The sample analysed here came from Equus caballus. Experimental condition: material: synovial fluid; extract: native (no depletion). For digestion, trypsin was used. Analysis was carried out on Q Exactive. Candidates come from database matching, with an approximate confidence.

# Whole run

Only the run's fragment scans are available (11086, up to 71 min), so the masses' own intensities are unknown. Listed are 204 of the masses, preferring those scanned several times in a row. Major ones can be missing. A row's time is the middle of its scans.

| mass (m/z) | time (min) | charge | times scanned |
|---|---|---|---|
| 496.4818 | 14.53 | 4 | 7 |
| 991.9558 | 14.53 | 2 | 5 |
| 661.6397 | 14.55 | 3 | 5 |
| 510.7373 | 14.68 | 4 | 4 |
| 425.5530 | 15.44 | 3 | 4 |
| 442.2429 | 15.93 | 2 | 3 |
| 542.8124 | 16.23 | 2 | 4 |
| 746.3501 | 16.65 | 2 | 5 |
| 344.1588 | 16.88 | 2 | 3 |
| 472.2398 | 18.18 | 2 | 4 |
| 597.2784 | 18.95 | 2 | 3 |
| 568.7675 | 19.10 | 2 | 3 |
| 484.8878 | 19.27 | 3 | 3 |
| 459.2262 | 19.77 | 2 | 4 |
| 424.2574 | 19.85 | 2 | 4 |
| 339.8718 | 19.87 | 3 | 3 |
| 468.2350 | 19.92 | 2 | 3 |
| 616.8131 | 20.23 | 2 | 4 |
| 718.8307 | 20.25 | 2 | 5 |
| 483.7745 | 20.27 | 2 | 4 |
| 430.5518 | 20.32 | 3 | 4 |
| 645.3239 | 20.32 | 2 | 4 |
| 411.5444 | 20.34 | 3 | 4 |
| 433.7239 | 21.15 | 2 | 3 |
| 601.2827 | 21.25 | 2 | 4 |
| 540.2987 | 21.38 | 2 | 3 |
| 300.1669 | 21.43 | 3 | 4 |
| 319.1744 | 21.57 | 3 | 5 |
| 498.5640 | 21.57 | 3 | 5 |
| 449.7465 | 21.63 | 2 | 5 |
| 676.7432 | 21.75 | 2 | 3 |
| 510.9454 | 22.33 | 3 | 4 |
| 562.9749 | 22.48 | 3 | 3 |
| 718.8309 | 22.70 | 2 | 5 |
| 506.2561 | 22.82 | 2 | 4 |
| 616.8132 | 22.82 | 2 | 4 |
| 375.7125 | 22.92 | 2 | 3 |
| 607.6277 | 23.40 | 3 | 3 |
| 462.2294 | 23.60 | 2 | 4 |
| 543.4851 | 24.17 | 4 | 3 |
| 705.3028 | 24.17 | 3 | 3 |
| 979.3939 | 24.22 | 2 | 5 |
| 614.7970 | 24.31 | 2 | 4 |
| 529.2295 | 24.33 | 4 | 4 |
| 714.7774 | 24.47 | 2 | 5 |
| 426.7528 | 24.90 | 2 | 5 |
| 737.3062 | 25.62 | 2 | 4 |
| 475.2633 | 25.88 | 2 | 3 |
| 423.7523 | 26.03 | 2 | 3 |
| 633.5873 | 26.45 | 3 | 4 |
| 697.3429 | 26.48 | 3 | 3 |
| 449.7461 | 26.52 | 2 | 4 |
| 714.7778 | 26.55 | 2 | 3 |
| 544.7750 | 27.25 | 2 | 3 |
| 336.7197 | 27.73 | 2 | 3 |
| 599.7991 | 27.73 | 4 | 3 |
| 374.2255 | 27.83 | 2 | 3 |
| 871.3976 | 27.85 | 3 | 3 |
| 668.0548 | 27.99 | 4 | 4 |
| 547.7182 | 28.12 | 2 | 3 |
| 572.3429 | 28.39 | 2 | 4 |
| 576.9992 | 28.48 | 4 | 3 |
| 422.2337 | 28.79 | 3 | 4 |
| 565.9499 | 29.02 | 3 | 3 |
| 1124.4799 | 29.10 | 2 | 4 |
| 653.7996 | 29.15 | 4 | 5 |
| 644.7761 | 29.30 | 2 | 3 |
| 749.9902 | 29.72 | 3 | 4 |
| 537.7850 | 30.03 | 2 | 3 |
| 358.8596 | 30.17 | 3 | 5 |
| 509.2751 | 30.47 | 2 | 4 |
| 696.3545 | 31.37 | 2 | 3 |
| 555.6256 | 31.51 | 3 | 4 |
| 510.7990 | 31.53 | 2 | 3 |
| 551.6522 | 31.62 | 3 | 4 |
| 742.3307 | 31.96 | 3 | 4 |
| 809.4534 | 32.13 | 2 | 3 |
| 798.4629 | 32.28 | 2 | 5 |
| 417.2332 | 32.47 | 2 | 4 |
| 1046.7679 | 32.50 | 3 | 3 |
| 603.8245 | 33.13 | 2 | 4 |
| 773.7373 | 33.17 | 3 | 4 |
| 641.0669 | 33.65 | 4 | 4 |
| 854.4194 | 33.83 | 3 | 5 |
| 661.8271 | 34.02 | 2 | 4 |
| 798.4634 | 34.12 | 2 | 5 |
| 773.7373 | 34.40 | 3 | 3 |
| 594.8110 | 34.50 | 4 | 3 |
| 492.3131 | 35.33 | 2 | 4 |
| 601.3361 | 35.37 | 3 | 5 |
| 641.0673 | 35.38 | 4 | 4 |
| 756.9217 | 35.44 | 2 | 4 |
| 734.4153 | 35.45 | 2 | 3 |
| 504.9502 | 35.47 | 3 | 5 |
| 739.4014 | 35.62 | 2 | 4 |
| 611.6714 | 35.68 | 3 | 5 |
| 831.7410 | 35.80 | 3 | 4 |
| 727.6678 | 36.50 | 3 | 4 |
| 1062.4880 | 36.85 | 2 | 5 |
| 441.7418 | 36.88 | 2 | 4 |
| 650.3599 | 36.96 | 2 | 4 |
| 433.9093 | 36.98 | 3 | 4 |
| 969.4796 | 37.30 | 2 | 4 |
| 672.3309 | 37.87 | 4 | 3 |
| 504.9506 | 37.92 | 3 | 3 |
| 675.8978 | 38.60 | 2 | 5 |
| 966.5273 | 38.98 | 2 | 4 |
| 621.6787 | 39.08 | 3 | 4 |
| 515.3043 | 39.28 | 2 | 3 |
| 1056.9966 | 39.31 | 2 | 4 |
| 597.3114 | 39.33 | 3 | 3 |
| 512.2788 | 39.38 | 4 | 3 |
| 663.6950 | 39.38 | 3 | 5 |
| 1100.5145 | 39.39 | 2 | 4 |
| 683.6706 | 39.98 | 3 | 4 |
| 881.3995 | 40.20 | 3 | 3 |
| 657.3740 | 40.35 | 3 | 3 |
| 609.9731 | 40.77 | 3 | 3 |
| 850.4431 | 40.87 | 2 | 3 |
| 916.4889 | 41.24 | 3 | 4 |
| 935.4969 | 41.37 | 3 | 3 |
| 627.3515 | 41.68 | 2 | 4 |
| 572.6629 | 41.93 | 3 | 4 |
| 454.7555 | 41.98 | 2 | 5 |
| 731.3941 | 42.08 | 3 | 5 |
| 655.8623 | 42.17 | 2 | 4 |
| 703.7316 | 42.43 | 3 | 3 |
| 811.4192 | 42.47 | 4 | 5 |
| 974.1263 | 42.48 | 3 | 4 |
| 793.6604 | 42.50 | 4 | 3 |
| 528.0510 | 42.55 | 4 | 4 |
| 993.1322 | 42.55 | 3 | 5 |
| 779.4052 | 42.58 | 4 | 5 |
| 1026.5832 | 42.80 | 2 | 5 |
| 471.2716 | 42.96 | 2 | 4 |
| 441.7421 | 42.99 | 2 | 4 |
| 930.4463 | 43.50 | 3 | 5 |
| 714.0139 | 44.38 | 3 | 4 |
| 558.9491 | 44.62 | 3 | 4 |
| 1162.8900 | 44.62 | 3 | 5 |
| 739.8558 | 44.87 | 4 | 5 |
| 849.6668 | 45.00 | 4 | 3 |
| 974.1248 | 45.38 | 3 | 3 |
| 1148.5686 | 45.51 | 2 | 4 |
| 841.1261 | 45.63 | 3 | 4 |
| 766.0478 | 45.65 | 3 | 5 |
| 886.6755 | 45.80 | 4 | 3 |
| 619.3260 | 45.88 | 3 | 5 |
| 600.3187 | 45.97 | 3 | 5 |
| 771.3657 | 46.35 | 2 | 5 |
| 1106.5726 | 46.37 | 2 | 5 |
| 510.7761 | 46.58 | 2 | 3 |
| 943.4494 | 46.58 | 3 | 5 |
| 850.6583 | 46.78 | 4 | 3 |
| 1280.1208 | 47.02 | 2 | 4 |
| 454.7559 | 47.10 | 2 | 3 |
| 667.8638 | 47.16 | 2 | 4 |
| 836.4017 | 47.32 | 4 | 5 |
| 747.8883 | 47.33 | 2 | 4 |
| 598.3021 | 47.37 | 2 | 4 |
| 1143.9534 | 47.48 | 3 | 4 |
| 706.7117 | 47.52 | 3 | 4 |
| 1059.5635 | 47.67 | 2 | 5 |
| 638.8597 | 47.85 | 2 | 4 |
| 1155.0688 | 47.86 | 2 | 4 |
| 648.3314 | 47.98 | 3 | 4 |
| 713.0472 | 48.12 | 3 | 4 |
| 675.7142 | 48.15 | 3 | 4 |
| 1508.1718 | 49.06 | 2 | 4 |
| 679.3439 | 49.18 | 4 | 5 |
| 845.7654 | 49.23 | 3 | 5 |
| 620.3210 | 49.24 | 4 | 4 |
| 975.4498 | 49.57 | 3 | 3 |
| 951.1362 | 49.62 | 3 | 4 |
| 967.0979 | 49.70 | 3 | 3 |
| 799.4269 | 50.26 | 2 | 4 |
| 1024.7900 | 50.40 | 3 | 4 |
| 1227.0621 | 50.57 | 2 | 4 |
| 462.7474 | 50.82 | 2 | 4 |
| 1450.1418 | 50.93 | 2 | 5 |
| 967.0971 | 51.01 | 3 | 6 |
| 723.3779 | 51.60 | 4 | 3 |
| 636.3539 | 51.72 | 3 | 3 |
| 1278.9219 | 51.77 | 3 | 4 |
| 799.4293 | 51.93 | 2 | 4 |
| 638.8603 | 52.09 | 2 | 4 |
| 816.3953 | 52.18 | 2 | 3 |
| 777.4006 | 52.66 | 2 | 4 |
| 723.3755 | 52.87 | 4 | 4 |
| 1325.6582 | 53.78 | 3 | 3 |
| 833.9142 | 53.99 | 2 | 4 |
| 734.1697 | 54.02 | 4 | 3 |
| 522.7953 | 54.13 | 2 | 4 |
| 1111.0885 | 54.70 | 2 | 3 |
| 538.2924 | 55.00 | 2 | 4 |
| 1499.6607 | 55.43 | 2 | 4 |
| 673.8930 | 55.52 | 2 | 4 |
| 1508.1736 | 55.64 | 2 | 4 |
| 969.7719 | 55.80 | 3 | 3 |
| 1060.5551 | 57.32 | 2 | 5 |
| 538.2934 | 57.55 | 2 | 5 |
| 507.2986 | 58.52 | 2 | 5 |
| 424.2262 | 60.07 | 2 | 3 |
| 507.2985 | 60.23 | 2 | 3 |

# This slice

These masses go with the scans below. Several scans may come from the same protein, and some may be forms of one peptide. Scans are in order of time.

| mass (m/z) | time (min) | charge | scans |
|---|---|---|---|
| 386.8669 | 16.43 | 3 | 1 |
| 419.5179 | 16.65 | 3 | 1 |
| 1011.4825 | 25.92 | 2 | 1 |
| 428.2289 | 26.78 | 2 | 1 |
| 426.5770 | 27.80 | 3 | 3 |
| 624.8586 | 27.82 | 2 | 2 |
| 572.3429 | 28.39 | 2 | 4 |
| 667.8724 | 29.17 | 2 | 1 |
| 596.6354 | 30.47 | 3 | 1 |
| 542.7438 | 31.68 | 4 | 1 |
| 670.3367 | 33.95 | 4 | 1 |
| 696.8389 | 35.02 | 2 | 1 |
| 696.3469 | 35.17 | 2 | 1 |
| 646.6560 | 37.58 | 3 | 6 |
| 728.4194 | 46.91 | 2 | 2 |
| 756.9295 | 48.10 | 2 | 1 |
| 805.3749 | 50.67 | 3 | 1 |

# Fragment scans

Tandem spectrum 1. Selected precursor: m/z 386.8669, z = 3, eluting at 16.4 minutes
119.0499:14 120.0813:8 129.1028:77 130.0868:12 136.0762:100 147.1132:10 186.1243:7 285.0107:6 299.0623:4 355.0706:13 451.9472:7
Interpretation: KKNADYYEK
Estimated confidence: very likely
Alternative assignments: nothing close
From: Histone-lysine N-methyltransferase ASH1L (ASH1L, F7A5F1)
Peak assignments: b2++ = 129.1028, y1-NH3 = 130.0868, imm Y = 136.0762, y1 = 147.1132, b3++ = 186.1243

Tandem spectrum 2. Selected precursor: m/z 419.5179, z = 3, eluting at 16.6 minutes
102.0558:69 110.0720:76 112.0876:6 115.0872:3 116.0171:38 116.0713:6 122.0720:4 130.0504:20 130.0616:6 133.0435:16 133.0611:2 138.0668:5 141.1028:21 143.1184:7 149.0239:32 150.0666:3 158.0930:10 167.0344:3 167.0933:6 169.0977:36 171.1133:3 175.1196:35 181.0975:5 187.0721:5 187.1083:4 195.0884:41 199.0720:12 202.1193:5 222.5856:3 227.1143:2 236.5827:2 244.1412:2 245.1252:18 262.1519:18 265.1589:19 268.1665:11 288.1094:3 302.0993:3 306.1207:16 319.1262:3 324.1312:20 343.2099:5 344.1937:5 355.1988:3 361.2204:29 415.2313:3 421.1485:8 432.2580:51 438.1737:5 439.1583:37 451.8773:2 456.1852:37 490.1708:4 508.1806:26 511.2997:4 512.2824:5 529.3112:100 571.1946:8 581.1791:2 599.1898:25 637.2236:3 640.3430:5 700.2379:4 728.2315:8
Interpretation: HGEDC[Carbamidomethyl]EPAVSR
Estimated confidence: near certain
Alternative assignments: nothing close
From: Histidine-rich glycoprotein (hrg, A0A915VF08)
Peak assignments: imm E = 102.0558, imm H = 110.0720, imm R-NH3 = 112.0876, imm C(cam) = 133.0435, internal PA-CO = 141.1028, internal AV-CO = 143.1184, y1-NH3 = 158.0930, a2 = 167.0933, internal PA = 169.0977, internal AV = 171.1133, y1 = 175.1196, internal GE = 187.0721, internal VS = 187.1083, b2 = 195.0884, y2-H2O = 244.1412, y2-NH3 = 245.1252, y2 = 262.1519, y5++ = 265.1589, internal PAV = 268.1665, internal GED = 302.0993, b3-H2O = 306.1207, b3 = 324.1312, y3-H2O = 343.2099, y3-NH3 = 344.1937, internal PAVS = 355.1988, y3 = 361.2204, y4-NH3 = 415.2313, b4-H2O = 421.1485, y4 = 432.2580, b4 = 439.1583, y5-H2O = 511.2997, y5-NH3 = 512.2824, y5 = 529.3112, a5 = 571.1946, b5-H2O = 581.1791, b5 = 599.1898, y6-H2O = 640.3430, a6 = 700.2379, b6 = 728.2315

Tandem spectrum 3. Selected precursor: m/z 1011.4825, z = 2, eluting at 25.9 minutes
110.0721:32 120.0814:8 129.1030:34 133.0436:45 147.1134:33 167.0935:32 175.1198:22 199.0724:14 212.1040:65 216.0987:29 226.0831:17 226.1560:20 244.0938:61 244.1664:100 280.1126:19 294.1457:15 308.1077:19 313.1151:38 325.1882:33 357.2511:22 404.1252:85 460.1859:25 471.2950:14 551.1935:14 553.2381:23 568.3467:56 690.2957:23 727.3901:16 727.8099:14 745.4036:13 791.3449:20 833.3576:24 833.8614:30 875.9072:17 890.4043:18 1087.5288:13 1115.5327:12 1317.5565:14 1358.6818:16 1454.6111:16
Interpretation: NEC[Carbamidomethyl]FLTH[Carbamidomethyl]KDDHPNLPK
Estimated confidence: long shot
Alternative assignments: NEC[Carbamidomethyl]FLTHK[Carbamidomethyl]DDHPNLPK (long shot); NEC[Carbamidomethyl]FLTHKD[Carbamidomethyl]DHPNLPK (long shot); NEC[Carbamidomethyl]FLTHKDD[Carbamidomethyl]HPNLPK (long shot)
From: Albumin (ALB, P35747), if the peptide is right
Peak assignments (first sequence): imm H = 110.0721, imm F = 120.0814, y1-H2O = 129.1030, imm C(cam) = 133.0436, y1 = 147.1134, internal PN = 212.1040, a2 = 216.0987, b2-H2O = 226.0831, y2-H2O = 226.1560, b2 = 244.0938, y2 = 244.1664, internal C[Carbamidomethyl]F-CO = 280.1126, internal C[Carbamidomethyl]F = 308.1077, internal PNL = 325.1882, y3 = 357.2511, b3 = 404.1252, y4 = 471.2950, b4 = 551.1935, internal H[Carbamidomethyl]KDD = 553.2381, y5 = 568.3467, y12-H2O++ = 727.3901, b11++ = 727.8099, b13++ = 833.3576, b13++ iso1 = 833.8614, b10 = 1317.5565, y11 = 1358.6818, b11 = 1454.6111

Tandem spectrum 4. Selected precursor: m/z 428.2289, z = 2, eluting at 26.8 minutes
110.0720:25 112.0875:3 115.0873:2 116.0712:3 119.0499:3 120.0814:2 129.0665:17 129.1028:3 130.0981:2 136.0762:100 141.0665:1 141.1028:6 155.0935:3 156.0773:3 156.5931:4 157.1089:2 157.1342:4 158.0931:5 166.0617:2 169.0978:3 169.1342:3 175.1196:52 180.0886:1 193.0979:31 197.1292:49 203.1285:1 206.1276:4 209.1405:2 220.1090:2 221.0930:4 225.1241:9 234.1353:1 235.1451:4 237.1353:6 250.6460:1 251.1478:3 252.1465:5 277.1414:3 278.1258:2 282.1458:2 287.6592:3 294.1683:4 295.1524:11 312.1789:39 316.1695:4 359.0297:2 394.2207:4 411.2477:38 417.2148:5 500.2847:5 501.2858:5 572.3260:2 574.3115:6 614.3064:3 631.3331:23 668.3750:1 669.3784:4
Interpretation: [Gln->pyro-Glu]-QIGYVHR
Estimated confidence: near certain
Alternative assignments: nothing close
From: Histidine-rich glycoprotein (hrg, A0A915VF08)
Peak assignments: imm H = 110.0720, imm R-NH3 = 112.0875, imm Y = 136.0762, y1-H2O = 157.1089, y1-NH3 = 158.0931, y1 = 175.1196, internal GY-CO = 193.0979, a2 = 197.1292, internal VH-CO = 209.1405, internal GY = 221.0930, b2 = 225.1241, internal VH = 237.1353, b3 = 282.1458, y4++ = 287.6592, y2-H2O = 294.1683, y2-NH3 = 295.1524, y2 = 312.1789, y5++ = 316.1695, y3-NH3 = 394.2207, y3 = 411.2477, y4 = 574.3115, y5-NH3 = 614.3064, y5 = 631.3331

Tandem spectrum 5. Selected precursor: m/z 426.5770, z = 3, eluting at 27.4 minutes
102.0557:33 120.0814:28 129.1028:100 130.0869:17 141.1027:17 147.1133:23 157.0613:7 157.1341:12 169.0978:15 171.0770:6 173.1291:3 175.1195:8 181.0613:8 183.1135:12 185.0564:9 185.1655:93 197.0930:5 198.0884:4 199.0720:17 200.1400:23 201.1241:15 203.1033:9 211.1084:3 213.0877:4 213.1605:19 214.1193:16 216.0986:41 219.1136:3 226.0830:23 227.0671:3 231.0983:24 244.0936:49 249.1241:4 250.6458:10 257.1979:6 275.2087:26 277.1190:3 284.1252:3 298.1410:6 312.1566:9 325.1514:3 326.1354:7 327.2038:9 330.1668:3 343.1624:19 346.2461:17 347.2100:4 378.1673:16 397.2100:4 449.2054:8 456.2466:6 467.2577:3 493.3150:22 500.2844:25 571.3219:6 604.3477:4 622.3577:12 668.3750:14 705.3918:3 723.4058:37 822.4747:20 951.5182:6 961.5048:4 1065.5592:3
Interpretation: LVNEVTEFAKK
Estimated confidence: near certain
Alternative assignments: nothing close
From: Albumin (ALB, P35747)
Peak assignments: imm E = 102.0557, imm F = 120.0814, y1-H2O = 129.1028, y1-NH3 = 130.0869, y1 = 147.1133, a2 = 185.1655, b2 = 213.1605, y2-H2O = 257.1979, y2 = 275.2087, internal EVT-H2O = 312.1566, internal VNE-H2O = 325.1514, b3 = 327.2038, internal EVT = 330.1668, internal VNE = 343.1624, y3 = 346.2461, internal FAK = 347.2100, internal TEF = 378.1673, internal TEFA = 449.2054, b4 = 456.2466, y8-H2O++ = 467.2577, y4 = 493.3150, y5-H2O = 604.3477, y5 = 622.3577, y6-H2O = 705.3918, y6 = 723.4058, y7 = 822.4747, y8 = 951.5182, y9 = 1065.5592

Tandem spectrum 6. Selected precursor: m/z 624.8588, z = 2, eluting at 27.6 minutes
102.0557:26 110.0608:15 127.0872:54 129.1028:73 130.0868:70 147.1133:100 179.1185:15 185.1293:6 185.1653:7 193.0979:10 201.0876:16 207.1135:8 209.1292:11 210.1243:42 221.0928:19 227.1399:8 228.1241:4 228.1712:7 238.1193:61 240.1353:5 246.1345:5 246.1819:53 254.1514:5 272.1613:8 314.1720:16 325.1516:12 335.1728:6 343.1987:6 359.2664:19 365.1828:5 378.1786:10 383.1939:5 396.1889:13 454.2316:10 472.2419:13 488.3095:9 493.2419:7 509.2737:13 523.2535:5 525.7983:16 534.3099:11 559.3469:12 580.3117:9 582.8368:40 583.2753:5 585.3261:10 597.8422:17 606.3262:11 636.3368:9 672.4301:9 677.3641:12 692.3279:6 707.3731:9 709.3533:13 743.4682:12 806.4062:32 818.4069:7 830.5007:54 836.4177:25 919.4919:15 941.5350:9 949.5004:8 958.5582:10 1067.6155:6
Interpretation: K[Hex]QSALAELVK
Estimated confidence: very likely
Alternative assignments: nothing close
From: Albumin (ALB, P35747)
Peak assignments: imm E = 102.0557, y1-H2O = 129.1028, y1-NH3 = 130.0868, y1 = 147.1133, y2-H2O = 228.1712, y2 = 246.1819, internal SAL-H2O = 254.1514, internal SAL = 272.1613, internal LAE = 314.1720, internal SALA = 343.1987, y3 = 359.2664, y4 = 488.3095, y5 = 559.3469, y6 = 672.4301, y7 = 743.4682, y8 = 830.5007, y9-NH3 = 941.5350, y9 = 958.5582

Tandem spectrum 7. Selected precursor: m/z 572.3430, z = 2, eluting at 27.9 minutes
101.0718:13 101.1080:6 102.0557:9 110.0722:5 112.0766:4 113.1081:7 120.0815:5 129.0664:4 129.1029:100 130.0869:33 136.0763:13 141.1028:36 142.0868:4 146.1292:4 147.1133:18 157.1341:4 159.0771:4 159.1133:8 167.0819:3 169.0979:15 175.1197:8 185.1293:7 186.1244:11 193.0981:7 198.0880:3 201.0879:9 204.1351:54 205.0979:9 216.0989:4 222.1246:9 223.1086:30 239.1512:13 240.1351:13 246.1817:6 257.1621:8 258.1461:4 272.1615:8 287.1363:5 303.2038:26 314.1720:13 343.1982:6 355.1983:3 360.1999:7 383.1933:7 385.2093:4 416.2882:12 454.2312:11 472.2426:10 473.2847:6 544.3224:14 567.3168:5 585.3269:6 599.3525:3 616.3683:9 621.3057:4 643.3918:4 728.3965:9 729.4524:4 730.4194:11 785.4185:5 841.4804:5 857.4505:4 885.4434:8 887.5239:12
Interpretation: no reliable match

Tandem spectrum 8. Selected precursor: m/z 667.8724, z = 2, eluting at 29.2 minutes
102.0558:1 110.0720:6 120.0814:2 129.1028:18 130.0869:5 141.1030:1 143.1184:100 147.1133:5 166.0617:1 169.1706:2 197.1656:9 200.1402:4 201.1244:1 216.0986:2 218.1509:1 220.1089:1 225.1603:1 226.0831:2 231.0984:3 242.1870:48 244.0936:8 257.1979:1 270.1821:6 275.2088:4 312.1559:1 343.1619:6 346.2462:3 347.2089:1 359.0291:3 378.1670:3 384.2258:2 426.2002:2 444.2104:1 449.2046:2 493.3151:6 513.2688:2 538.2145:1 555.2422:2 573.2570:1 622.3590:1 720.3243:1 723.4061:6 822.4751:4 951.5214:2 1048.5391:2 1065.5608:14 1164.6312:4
Relative to scan 5, this peptide measures about 57.02 Da heavier. Shared peaks include scan 5's y2, y3, y4, y5, y6, y7, y8 and y9. Moved by the same mass: that scan's b2 to 270.1821, b3 to 384.2258, b4 to 513.2688.
Interpretation: [Carbamidomethyl]-LVNEVTEFAKK
Estimated confidence: very likely
Alternative assignments: nothing close
From: Albumin (ALB, P35747)
Peak assignments: imm E = 102.0558, imm F = 120.0814, y1-H2O = 129.1028, y1-NH3 = 130.0869, a1 = 143.1184, y1 = 147.1133, internal AK = 200.1402, internal VT = 201.1244, internal NE-CO = 216.0986, internal NE-H2O = 226.0831, internal TE = 231.0984, a2 = 242.1870, internal NE = 244.0936, y2-H2O = 257.1979, b2 = 270.1821, y2 = 275.2088, internal VNE = 343.1619, y3 = 346.2462, internal FAK = 347.2089, internal TEF = 378.1670, b3 = 384.2258, internal NEVT = 444.2104, internal TEFA = 449.2046, y4 = 493.3151, b4 = 513.2688, y5 = 622.3590, y6 = 723.4061, y7 = 822.4751, y8 = 951.5214, y9-NH3 = 1048.5391, y9 = 1065.5608, y10 = 1164.6312

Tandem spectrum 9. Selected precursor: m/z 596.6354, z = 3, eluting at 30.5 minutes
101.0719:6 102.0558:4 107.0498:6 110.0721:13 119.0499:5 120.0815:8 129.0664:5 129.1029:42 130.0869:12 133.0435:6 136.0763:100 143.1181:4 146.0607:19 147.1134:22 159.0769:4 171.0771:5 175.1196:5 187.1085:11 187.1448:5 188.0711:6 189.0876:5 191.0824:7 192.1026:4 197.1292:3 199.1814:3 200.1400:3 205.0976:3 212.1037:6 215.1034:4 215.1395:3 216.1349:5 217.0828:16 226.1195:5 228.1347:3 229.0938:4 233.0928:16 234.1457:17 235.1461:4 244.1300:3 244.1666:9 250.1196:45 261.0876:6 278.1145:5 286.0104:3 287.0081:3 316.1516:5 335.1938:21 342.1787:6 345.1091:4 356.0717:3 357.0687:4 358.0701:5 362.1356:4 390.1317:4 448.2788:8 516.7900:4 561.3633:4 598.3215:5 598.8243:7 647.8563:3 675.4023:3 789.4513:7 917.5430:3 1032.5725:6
Interpretation: NYTDVYDKNNLLTSK
Estimated confidence: near certain
Alternative assignments: nothing close
From: Guanine deaminase (GDA, A0A9L0RZV4)
Peak assignments: y1-H2O = 129.1029, y1-NH3 = 130.0869, imm Y = 136.0763, y1 = 147.1134, internal TS-H2O = 171.0771, internal DV-CO = 187.1085, internal LT-CO = 187.1448, internal TS = 189.0876, internal LT-H2O = 197.1292, internal NL-CO = 200.1400, internal DV = 215.1034, internal LT = 215.1395, y2-H2O = 216.1349, internal TD = 217.0828, internal NL = 228.1347, internal NN = 229.0938, y2 = 234.1457, internal DK = 244.1300, a2 = 250.1196, b2-NH3 = 261.0876, b2 = 278.1145, internal TDV = 316.1516, y3 = 335.1938, internal NNL = 342.1787, b3-NH3 = 362.1356, y4 = 448.2788, y9++ = 516.7900, y5 = 561.3633, y10++ = 598.3215, y10++ iso1 = 598.8243, y11++ = 647.8563, y6 = 675.4023, y7 = 789.4513, y8 = 917.5430, y9 = 1032.5725

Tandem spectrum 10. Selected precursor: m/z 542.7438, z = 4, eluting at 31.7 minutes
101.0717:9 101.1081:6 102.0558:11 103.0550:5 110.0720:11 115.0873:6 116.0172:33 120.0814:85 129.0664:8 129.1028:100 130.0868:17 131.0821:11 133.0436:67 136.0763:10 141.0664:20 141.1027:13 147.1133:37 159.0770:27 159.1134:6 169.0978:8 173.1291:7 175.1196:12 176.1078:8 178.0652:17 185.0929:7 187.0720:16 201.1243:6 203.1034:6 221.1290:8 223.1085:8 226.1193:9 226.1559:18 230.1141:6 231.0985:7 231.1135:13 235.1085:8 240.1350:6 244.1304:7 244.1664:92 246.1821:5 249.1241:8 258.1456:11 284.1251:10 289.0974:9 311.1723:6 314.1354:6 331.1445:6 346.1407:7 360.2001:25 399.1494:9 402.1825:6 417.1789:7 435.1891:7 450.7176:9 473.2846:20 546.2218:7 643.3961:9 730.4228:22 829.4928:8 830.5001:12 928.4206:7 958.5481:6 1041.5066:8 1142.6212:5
Interpretation: ADFTEC[Carbamidomethyl]C[Carbamidomethyl]PADDKAGC[Carbamidomethyl]LIPK
Estimated confidence: toss-up
Alternative assignments: nothing close
From: a variant or close relative of Albumin (ALB, P35747), if the peptide is right
Peak assignments: imm K = 101.1081, imm E = 102.0558, imm F = 120.0814, y1-H2O = 129.1028, y1-NH3 = 130.0868, imm C(cam) = 133.0436, y1 = 147.1133, a2 = 159.0770, b2 = 187.0720, y2-H2O = 226.1559, y2 = 244.1664, internal PAD = 284.1251, internal AGC[Carbamidomethyl] = 289.0974, internal GC[Carbamidomethyl]L = 331.1445, internal PADD = 399.1494, internal AGC[Carbamidomethyl]L = 402.1825, b4-H2O = 417.1789, b4 = 435.1891, b5-H2O = 546.2218

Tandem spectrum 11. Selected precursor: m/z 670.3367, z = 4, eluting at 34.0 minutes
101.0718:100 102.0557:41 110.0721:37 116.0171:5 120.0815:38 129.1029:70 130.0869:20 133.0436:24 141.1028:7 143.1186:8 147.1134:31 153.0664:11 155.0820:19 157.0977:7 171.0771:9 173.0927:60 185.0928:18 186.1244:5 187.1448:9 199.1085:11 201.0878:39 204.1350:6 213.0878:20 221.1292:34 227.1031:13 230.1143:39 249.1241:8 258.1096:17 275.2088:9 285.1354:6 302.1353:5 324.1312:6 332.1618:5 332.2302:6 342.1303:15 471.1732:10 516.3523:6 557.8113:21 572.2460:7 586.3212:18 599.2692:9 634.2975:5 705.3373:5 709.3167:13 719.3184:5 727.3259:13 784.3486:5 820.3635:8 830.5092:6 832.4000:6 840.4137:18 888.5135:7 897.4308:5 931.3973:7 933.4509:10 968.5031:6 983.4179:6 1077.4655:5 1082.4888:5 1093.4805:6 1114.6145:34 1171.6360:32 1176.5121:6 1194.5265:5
Interpretation: AETFTFH[Carbamidomethyl]ADIC[Carbamidomethyl]TLPEDEKQIKK
Estimated confidence: long shot
Alternative assignments: AETFTFHAD[Carbamidomethyl]IC[Carbamidomethyl]TLPEDEKQIKK (long shot)
From: Albumin (ALB, P35747), if the peptide is right
Peak assignments (first sequence): imm Q = 101.0718, imm E = 102.0557, imm H = 110.0721, imm F = 120.0815, y1-H2O = 129.1029, y1-NH3 = 130.0869, imm C(cam) = 133.0436, y1 = 147.1134, a2 = 173.0927, b2 = 201.0878, y2 = 275.2088, b3 = 302.1353, internal PED = 342.1303, internal PEDE = 471.1732, y4 = 516.3523, y9++ = 557.8113, internal PEDEK = 599.2692, internal PEDEKQ = 727.3259, y7 = 888.5135, b9 = 1077.4655, y9 = 1114.6145

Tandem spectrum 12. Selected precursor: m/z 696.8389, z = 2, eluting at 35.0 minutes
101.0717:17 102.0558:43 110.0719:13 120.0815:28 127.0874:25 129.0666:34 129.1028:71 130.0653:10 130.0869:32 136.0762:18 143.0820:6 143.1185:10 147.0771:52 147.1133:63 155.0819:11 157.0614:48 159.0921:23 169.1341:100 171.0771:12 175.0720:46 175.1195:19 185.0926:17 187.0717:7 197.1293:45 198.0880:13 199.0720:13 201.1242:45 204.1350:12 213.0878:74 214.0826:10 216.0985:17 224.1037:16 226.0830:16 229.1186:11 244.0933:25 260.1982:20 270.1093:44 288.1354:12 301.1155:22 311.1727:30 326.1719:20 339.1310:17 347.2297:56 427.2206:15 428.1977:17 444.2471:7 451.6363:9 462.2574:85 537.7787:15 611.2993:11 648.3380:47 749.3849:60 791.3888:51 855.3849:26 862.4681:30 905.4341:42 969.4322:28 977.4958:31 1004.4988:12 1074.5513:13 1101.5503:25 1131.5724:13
Interpretation: SSSGPDLTWN[Deamidated]SLK
Estimated confidence: near certain
Alternative assignments: nothing close
From: a variant or close relative of Serotransferrin (TF, P27425)
Peak assignments: y1-H2O = 129.1028, y1-NH3 = 130.0869, a2 = 147.0771, y1 = 147.1133, b2-H2O = 157.0614, imm W = 159.0921, b2 = 175.0720, b3-H2O = 244.0933, y2 = 260.1982, internal GPD = 270.1093, b4-H2O = 301.1155, internal PDL = 326.1719, y3 = 347.2297, internal PDLT = 427.2206, y4-H2O = 444.2471, y4 = 462.2574, y9++ = 537.7787, y5 = 648.3380, y6 = 749.3849, y7 = 862.4681, y8 = 977.4958, y9 = 1074.5513, y10 = 1131.5724

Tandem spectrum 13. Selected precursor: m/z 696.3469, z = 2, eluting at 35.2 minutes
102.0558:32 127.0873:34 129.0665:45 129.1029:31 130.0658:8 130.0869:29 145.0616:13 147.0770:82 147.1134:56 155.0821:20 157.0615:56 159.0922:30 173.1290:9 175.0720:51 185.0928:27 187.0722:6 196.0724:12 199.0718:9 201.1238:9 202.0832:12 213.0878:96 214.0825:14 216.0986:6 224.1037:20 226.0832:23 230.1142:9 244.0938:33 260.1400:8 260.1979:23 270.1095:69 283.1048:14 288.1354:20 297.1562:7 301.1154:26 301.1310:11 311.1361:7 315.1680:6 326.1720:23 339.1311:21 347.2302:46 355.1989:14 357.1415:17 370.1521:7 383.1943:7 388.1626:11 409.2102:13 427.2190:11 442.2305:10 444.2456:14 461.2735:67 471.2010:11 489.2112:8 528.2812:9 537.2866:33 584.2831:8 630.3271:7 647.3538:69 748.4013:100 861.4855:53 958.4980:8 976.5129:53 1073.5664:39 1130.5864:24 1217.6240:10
Compared with scan 12, this peptide measures about 0.98 Da lighter. The peaks in common include scan 12's b2, y1, y2 and y3. Shifted by that mass: that scan's y4 to 461.2735, y5 to 647.3538, y6 to 748.4013, y7 to 861.4855, y8 to 976.5129.
Interpretation: SSSGPDLTWNSLK
Estimated confidence: near certain
Alternative assignments: nothing close
From: a variant or close relative of Serotransferrin (TF, P27425)
Peak assignments: internal GP-CO = 127.0873, y1-H2O = 129.1029, y1-NH3 = 130.0869, internal SG = 145.0616, a2 = 147.0770, y1 = 147.1134, internal GP = 155.0821, b2-H2O = 157.0615, imm W = 159.0922, internal SL-CO = 173.1290, b2 = 175.0720, internal PD-CO = 185.0928, internal SL = 201.1238, internal NS = 202.0832, internal PD = 213.0878, b3-H2O = 244.0938, internal TW-CO = 260.1400, y2 = 260.1979, internal GPD = 270.1095, internal TW = 288.1354, internal NSL-H2O = 297.1562, b4-H2O = 301.1154, internal WN = 301.1310, internal NSL = 315.1680, internal PDL = 326.1720, y3 = 347.2302, internal SGPD = 357.1415, internal WNS-H2O = 370.1521, internal GPDL = 383.1943, internal WNS = 388.1626, internal PDLT = 427.2190, y4-NH3 = 444.2456, y4 = 461.2735, internal TWNS = 489.2112, y9-H2O++ = 528.2812, y9++ = 537.2866, y5-NH3 = 630.3271, y5 = 647.3538, y6 = 748.4013, y7 = 861.4855, y8-H2O = 958.4980, y8 = 976.5129, y9 = 1073.5664, y10 = 1130.5864, y11 = 1217.6240

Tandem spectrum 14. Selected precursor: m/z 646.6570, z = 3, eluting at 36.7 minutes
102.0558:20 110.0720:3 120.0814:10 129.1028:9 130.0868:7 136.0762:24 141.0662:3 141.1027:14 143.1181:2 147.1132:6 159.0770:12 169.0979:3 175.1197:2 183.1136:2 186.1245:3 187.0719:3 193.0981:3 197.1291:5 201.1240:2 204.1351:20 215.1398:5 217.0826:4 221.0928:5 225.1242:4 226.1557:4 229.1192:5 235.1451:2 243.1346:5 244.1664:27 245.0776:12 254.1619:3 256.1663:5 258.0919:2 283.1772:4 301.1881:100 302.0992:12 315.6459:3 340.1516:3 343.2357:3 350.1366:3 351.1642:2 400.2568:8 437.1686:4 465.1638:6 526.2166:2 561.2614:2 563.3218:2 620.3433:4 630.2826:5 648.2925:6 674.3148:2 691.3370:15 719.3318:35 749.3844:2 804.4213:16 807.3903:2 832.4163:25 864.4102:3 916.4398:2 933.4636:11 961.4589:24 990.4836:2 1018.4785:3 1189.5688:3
Interpretation: RPC[Carbamidomethyl]FSALELDEGYVPK[Carbamidomethyl]
Estimated confidence: long shot
Alternative assignments: RPC[Carbamidomethyl]FSALELDE[Carbamidomethyl]GYVPK (long shot)
From: Albumin (ALB, P35747), if the peptide is right
Peak assignments (first sequence): imm E = 102.0558, imm F = 120.0814, imm Y = 136.0762, internal SA-H2O = 141.0662, internal SA = 159.0770, y1-H2O = 186.1245, internal EG = 187.0719, internal GY-CO = 193.0981, internal VP = 197.1291, internal LD-CO = 201.1240, y1 = 204.1351, internal LE-CO = 215.1398, internal DE-CO = 217.0826, internal GY = 221.0928, internal LE-H2O = 225.1242, internal LD = 229.1192, internal LE = 243.1346, internal DE = 245.0776, b2 = 254.1619, internal PC[Carbamidomethyl] = 258.0919, y2-H2O = 283.1772, y2 = 301.1881, internal DEG = 302.0992, b5-H2O++ = 315.6459, internal EGY = 350.1366, b6-H2O++ = 351.1642, y3 = 400.2568, internal DEGY = 465.1638, b4 = 561.2614, y4 = 563.3218, y5 = 620.3433, b5-H2O = 630.2826, b5 = 648.2925, a6 = 691.3370, b6 = 719.3318, y6 = 749.3844, a7 = 804.4213, b7 = 832.4163, y7 = 864.4102, a8 = 933.4636, b8 = 961.4589, b10 = 1189.5688

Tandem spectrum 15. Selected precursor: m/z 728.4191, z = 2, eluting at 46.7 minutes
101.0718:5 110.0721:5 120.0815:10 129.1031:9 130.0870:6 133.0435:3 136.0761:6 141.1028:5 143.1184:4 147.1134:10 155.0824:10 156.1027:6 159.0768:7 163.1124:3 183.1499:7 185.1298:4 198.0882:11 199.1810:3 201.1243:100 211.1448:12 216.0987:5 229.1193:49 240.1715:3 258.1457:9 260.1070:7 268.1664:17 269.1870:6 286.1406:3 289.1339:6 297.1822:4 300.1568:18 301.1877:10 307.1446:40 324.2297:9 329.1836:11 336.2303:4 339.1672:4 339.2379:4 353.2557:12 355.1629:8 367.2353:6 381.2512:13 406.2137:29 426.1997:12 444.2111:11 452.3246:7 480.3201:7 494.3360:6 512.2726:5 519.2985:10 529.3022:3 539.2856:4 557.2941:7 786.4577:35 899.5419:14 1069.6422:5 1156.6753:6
Interpretation: DIASGLIGPLIVC[Carbamidomethyl]K
Estimated confidence: near certain
Alternative assignments: nothing close
From: Ceruloplasmin (CP, F6PQ46)
Peak assignments: y1-H2O = 129.1031, y1-NH3 = 130.0870, imm C(cam) = 133.0435, y1 = 147.1134, internal GP = 155.0824, internal AS = 159.0768, internal PL-CO = 183.1499, internal IA = 185.1298, internal ASG-H2O = 198.0882, a2 = 201.1243, internal PL = 211.1448, internal ASG = 216.0987, b2 = 229.1193, internal SGL = 258.1457, internal VC[Carbamidomethyl] = 260.1070, internal IGP = 268.1664, y2-H2O = 289.1339, b3 = 300.1568, y2 = 307.1446, internal PLI = 324.2297, internal IASG = 329.1836, internal LIGP = 381.2512, y3 = 406.2137, b5-H2O = 426.1997, b5 = 444.2111, y4 = 519.2985, a6 = 529.3022, b6-H2O = 539.2856, b6 = 557.2941, y7 = 786.4577, y8 = 899.5419, y10 = 1069.6422, y11 = 1156.6753

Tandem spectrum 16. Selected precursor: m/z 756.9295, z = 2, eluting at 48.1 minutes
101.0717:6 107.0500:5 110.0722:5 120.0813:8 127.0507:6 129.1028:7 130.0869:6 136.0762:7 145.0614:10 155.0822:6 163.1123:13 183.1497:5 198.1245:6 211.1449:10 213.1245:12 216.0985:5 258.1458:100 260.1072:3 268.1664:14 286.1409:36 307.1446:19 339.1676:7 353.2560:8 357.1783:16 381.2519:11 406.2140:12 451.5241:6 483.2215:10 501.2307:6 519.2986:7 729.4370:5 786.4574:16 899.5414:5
Relative to scan 15, this peptide measures about 57.02 Da heavier. Shared peaks include that scan's y2, y3, y4, y7 and y8. Shifted by that mass: scan 15's b2 to 286.1409, b3 to 357.1783, b5 to 501.2307.
Interpretation: [Carbamidomethyl]-DIASGLIGPLIVC[Carbamidomethyl]K
Estimated confidence: likely
Alternative assignments: D[Carbamidomethyl]IASGLIGPLIVC[Carbamidomethyl]K (long shot)
From: Ceruloplasmin (CP, F6PQ46), if the peptide is right
Peak assignments (first sequence): y1-H2O = 129.1028, y1-NH3 = 130.0869, a1 = 145.0614, internal GP = 155.0822, internal PL-CO = 183.1497, internal PL = 211.1449, internal ASG = 216.0985, a2 = 258.1458, internal VC[Carbamidomethyl] = 260.1072, internal IGP = 268.1664, b2 = 286.1409, y2 = 307.1446, b3-H2O = 339.1676, b3 = 357.1783, internal LIGP = 381.2519, y3 = 406.2140, b5-H2O = 483.2215, b5 = 501.2307, y4 = 519.2986, y6 = 729.4370, y7 = 786.4574, y8 = 899.5414

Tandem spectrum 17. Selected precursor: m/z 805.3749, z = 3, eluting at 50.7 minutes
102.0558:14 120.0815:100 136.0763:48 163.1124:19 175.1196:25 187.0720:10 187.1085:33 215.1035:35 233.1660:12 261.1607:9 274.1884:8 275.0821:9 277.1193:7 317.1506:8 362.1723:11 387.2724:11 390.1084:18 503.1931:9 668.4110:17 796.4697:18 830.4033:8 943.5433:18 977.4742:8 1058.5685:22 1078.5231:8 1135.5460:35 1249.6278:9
Interpretation: NC[Carbamidomethyl]DLFEEVGEYDFQN[Ammonia-loss]ALIVR
Estimated confidence: likely
Alternative assignments: nothing close
From: Albumin (ALB, P35747), if the peptide is right
Peak assignments: imm E = 102.0558, imm F = 120.0815, imm Y = 136.0763, y1 = 175.1196, internal GE = 187.0720, internal LF-CO = 233.1660, internal LF = 261.1607, y2 = 274.1884, b2 = 275.0821, internal FE = 277.1193, y3 = 387.2724, b3 = 390.1084, b4 = 503.1931, y6 = 668.4110, y7 = 796.4697, y8 = 943.5433, y9 = 1058.5685

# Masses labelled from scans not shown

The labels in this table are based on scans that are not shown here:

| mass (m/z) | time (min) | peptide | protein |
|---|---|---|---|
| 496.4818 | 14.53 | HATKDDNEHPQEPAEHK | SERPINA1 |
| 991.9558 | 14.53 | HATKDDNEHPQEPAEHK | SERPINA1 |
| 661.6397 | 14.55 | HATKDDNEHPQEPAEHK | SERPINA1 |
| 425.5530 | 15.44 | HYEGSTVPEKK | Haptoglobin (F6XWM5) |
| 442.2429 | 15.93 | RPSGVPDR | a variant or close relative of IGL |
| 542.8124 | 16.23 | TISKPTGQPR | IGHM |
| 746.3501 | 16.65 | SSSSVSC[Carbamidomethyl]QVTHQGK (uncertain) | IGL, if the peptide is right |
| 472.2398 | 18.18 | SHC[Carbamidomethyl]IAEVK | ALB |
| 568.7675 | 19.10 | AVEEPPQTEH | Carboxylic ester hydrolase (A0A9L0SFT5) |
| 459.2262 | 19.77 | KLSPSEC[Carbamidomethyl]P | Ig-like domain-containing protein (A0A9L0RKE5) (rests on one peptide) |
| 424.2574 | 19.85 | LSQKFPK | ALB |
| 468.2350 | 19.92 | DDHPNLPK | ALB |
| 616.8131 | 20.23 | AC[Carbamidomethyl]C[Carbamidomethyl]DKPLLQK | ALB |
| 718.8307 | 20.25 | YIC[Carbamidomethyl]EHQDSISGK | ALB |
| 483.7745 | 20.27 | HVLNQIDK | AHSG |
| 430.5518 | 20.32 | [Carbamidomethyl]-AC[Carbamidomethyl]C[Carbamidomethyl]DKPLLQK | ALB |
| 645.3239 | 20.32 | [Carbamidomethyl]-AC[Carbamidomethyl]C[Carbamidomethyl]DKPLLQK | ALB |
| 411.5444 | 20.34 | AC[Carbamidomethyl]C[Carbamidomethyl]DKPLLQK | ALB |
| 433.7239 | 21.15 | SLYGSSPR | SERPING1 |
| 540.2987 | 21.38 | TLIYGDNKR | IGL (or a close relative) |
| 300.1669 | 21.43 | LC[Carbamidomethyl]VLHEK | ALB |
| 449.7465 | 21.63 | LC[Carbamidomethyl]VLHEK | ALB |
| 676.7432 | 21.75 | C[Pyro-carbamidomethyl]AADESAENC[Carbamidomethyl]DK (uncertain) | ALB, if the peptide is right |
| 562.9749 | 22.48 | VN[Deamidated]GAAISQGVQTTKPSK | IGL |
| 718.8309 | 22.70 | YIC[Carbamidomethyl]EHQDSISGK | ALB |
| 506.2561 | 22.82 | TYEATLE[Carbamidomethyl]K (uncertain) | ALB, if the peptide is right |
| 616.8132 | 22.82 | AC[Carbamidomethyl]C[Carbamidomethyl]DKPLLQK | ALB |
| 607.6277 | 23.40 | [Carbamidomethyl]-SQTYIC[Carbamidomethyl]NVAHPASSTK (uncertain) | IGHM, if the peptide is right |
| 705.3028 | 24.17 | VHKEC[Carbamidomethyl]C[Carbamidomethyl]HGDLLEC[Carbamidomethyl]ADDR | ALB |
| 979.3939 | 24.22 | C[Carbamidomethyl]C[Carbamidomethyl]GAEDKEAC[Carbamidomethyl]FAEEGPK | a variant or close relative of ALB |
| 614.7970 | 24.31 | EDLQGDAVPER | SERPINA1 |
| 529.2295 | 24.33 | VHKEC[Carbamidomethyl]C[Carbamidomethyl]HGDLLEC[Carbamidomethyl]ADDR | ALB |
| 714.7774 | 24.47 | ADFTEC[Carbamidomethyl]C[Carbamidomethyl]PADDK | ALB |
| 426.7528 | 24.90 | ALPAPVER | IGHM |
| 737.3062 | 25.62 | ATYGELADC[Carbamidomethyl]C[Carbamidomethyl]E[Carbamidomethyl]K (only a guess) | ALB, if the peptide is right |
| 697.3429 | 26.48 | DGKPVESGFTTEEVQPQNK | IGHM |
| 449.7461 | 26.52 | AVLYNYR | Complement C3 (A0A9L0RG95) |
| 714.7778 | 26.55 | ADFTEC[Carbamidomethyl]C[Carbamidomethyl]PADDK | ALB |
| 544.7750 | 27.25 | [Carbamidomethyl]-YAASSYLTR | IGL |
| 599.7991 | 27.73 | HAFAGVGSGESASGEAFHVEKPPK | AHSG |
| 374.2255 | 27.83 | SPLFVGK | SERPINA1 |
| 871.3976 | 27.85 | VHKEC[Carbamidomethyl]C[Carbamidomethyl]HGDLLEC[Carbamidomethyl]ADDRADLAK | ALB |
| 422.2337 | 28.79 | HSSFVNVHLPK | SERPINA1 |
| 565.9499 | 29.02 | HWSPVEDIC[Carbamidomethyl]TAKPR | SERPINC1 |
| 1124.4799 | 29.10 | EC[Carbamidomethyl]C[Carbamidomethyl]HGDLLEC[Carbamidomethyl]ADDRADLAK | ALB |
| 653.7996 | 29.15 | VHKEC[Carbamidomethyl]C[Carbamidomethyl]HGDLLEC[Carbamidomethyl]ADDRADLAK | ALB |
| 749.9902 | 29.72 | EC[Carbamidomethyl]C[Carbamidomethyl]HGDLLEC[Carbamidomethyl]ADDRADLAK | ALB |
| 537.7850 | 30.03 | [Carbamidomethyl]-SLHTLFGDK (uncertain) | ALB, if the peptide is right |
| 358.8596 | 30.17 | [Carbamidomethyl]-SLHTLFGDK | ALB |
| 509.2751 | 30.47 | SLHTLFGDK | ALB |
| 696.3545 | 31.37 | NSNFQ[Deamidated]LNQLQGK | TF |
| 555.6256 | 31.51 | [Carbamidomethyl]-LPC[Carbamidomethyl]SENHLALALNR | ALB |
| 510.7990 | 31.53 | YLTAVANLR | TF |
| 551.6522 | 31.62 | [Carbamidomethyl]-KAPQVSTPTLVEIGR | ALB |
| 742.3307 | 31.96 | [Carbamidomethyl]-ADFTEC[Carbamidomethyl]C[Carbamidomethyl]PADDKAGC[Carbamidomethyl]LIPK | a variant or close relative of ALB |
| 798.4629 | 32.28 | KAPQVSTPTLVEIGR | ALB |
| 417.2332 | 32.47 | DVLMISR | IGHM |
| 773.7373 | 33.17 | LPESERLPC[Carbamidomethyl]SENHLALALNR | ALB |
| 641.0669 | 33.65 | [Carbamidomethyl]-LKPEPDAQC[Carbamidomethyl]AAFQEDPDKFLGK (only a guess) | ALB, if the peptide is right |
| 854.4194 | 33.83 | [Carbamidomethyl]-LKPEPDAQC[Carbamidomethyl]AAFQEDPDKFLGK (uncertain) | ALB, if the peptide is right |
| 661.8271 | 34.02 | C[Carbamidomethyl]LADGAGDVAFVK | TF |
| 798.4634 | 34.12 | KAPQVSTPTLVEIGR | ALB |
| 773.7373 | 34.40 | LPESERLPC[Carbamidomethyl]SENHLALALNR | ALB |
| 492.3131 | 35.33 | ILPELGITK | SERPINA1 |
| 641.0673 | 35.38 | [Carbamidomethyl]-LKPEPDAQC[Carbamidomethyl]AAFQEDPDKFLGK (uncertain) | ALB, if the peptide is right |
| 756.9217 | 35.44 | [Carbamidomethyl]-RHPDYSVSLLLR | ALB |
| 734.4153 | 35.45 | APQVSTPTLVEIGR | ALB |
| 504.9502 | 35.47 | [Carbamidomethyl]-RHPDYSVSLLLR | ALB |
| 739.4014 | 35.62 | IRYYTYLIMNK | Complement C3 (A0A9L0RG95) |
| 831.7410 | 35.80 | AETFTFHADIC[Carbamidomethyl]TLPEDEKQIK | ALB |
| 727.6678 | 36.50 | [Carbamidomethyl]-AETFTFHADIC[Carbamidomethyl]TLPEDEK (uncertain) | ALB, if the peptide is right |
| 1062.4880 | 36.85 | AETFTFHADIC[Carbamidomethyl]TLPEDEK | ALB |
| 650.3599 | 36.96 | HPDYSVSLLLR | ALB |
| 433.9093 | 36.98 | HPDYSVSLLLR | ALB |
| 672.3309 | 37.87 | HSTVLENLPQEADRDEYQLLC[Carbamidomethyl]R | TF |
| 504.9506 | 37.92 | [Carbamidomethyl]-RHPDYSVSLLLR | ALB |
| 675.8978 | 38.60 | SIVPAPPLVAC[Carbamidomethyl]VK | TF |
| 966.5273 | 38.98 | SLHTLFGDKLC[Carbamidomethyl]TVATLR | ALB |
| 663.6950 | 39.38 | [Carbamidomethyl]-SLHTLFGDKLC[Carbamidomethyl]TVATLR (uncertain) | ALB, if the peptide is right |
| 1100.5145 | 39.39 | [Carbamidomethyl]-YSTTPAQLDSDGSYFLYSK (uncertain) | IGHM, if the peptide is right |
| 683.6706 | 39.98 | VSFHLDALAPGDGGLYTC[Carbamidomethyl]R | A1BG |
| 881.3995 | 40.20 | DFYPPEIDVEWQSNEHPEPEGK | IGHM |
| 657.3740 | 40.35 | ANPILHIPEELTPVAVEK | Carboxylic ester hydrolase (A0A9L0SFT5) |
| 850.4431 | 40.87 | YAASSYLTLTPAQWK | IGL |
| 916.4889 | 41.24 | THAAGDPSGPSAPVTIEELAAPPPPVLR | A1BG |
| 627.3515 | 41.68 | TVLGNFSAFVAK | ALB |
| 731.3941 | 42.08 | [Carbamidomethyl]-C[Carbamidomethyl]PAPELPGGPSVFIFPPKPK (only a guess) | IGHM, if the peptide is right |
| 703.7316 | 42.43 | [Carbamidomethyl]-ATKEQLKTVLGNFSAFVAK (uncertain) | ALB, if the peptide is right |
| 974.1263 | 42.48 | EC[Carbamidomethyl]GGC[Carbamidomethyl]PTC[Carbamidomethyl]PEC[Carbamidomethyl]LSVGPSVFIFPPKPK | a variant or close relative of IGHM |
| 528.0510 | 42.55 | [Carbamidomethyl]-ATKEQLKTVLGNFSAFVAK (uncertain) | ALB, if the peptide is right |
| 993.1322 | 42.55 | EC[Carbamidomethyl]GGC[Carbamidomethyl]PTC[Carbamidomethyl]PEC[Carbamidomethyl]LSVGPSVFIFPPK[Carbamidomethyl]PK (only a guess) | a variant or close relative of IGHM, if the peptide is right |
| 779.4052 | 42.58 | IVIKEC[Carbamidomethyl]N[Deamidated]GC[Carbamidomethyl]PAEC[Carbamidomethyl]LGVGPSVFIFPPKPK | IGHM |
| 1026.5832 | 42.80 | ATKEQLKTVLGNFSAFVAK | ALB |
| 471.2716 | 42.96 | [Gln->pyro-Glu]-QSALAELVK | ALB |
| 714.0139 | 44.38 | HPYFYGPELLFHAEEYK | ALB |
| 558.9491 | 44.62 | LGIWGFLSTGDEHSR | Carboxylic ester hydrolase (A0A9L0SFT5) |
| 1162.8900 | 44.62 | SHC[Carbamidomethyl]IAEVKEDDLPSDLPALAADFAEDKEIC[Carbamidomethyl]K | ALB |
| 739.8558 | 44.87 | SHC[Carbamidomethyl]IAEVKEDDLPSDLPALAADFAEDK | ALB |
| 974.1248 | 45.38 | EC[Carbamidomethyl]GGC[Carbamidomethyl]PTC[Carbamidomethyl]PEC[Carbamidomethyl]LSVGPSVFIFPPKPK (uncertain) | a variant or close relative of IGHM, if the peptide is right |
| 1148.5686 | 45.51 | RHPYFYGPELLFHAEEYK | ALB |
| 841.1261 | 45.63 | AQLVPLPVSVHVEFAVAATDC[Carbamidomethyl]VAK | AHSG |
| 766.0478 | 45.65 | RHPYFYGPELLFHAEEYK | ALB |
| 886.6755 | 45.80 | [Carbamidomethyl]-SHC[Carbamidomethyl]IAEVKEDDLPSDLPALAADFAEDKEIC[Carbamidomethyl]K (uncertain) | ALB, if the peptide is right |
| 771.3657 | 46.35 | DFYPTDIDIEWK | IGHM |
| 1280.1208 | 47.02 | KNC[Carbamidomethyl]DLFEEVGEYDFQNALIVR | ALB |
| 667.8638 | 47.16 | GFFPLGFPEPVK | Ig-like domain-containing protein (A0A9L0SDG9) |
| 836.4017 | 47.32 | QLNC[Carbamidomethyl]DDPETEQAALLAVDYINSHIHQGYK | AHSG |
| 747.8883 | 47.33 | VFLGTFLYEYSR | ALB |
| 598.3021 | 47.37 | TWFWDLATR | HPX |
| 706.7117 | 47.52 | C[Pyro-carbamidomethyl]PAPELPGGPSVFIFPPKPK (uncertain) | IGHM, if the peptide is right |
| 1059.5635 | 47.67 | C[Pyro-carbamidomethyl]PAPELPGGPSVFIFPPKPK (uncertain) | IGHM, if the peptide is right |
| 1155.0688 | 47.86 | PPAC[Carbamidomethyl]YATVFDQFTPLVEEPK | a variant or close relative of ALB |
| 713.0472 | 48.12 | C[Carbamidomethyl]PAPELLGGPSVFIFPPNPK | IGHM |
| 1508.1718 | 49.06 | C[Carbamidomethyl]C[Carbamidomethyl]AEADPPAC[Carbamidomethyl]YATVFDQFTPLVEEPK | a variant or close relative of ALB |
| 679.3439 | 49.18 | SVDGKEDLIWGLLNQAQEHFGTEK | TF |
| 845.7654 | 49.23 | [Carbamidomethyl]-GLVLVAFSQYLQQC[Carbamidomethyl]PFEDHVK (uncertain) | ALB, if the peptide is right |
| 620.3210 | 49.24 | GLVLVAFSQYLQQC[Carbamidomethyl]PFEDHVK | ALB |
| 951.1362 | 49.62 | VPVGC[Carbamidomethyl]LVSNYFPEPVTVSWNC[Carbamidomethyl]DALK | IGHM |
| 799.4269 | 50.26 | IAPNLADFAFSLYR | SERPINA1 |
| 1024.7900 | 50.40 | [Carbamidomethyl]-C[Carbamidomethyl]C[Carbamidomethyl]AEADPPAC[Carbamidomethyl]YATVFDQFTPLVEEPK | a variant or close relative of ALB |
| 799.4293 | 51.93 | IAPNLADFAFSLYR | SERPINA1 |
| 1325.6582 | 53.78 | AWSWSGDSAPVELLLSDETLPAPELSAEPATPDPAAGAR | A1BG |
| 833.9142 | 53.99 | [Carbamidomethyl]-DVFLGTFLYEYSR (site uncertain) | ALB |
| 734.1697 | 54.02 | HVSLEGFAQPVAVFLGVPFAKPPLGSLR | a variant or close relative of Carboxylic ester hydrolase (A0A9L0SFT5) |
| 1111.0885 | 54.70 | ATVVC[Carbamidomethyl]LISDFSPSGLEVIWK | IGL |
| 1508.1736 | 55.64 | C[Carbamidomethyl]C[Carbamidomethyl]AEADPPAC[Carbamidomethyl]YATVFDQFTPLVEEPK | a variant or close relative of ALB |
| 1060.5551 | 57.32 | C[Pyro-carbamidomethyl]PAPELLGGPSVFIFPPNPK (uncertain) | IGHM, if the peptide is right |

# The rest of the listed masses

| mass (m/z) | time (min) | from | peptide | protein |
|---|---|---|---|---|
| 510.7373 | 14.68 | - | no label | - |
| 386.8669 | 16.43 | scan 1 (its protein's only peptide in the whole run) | KKNADYYEK | ASH1L (rests on one peptide) |
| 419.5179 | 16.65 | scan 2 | HGEDC[Carbamidomethyl]EPAVSR | hrg |
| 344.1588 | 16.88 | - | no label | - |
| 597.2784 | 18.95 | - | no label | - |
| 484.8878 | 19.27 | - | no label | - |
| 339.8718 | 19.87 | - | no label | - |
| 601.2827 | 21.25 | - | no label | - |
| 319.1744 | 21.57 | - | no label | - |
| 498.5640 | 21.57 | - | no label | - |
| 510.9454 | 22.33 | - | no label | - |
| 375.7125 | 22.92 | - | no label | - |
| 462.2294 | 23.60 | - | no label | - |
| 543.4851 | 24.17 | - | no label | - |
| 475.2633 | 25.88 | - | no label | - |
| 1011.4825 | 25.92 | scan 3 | NEC[Carbamidomethyl]FLTH[Carbamidomethyl]KDDHPNLPK (only a guess) | ALB, if the peptide is right |
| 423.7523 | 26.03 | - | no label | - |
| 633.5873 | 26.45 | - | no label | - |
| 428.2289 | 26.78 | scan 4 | [Gln->pyro-Glu]-QIGYVHR | hrg |
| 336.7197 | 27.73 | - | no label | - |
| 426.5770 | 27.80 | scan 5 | LVNEVTEFAKK | ALB |
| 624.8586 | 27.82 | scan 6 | K[Hex]QSALAELVK | ALB |
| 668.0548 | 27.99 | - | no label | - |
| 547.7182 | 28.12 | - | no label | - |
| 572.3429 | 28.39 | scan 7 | no label | - |
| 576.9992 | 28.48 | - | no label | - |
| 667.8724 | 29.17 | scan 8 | [Carbamidomethyl]-LVNEVTEFAKK | ALB |
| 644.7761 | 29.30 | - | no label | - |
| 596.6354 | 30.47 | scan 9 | NYTDVYDKNNLLTSK | GDA |
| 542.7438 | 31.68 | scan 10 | ADFTEC[Carbamidomethyl]C[Carbamidomethyl]PADDKAGC[Carbamidomethyl]LIPK (uncertain) | a variant or close relative of ALB, if the peptide is right |
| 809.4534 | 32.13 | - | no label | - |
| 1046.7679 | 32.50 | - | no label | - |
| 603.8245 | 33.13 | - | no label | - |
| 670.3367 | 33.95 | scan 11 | AETFTFH[Carbamidomethyl]ADIC[Carbamidomethyl]TLPEDEKQIKK (only a guess) | ALB, if the peptide is right |
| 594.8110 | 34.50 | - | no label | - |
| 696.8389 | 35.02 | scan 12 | SSSGPDLTWN[Deamidated]SLK | a variant or close relative of TF |
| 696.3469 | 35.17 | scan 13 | SSSGPDLTWNSLK | a variant or close relative of TF |
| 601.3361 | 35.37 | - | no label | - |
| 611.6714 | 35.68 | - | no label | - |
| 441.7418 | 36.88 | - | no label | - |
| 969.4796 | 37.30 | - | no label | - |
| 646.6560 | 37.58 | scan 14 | RPC[Carbamidomethyl]FSALELDEGYVPK[Carbamidomethyl] (only a guess) | ALB, if the peptide is right |
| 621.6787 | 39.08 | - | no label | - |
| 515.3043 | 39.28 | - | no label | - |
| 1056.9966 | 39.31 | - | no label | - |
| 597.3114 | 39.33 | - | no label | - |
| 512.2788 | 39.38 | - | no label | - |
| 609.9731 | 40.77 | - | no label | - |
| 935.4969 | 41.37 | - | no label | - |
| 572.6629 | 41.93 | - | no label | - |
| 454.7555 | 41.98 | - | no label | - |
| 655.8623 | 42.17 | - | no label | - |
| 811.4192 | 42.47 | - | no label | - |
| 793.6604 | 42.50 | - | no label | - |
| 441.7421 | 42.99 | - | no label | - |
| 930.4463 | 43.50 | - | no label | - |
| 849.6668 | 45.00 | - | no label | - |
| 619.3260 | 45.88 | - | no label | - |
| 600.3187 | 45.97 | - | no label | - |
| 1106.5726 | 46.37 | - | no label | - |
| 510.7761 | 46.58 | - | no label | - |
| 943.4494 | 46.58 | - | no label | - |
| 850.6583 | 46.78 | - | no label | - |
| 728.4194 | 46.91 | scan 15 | DIASGLIGPLIVC[Carbamidomethyl]K | Ceruloplasmin (F6PQ46) |
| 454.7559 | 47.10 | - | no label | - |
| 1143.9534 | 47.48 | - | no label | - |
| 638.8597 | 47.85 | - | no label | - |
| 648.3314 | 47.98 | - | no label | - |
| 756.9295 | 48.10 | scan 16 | [Carbamidomethyl]-DIASGLIGPLIVC[Carbamidomethyl]K (uncertain) | Ceruloplasmin (F6PQ46), if the peptide is right |
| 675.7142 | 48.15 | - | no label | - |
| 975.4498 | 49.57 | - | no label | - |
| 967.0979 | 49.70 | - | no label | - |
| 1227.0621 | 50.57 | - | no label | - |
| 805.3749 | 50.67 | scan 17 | NC[Carbamidomethyl]DLFEEVGEYDFQN[Ammonia-loss]ALIVR (uncertain) | ALB, if the peptide is right |
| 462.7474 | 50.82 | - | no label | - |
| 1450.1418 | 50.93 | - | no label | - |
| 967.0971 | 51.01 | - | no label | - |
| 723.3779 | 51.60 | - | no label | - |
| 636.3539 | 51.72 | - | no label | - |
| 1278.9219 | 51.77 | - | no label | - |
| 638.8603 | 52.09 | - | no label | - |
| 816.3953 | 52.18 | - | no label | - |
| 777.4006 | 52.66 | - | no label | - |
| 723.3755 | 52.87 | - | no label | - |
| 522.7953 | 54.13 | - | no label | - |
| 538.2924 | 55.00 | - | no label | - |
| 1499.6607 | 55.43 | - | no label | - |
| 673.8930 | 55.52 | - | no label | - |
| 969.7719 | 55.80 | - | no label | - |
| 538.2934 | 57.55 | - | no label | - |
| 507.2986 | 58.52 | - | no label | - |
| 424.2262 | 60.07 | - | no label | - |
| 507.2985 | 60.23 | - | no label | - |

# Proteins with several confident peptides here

- Scans 2 and 4: 2 peptides of Histidine-rich glycoprotein (hrg, A0A915VF08). These scans cover residues 88-98 and 438-444 of its 509 residues.
- Scans 5, 6 and 8: 2 peptides of Albumin (ALB, P35747). These scans cover residues 66-76 and 548-557 of its 607 residues. Scans 3, 10, 11, 14 and 17 may belong here too.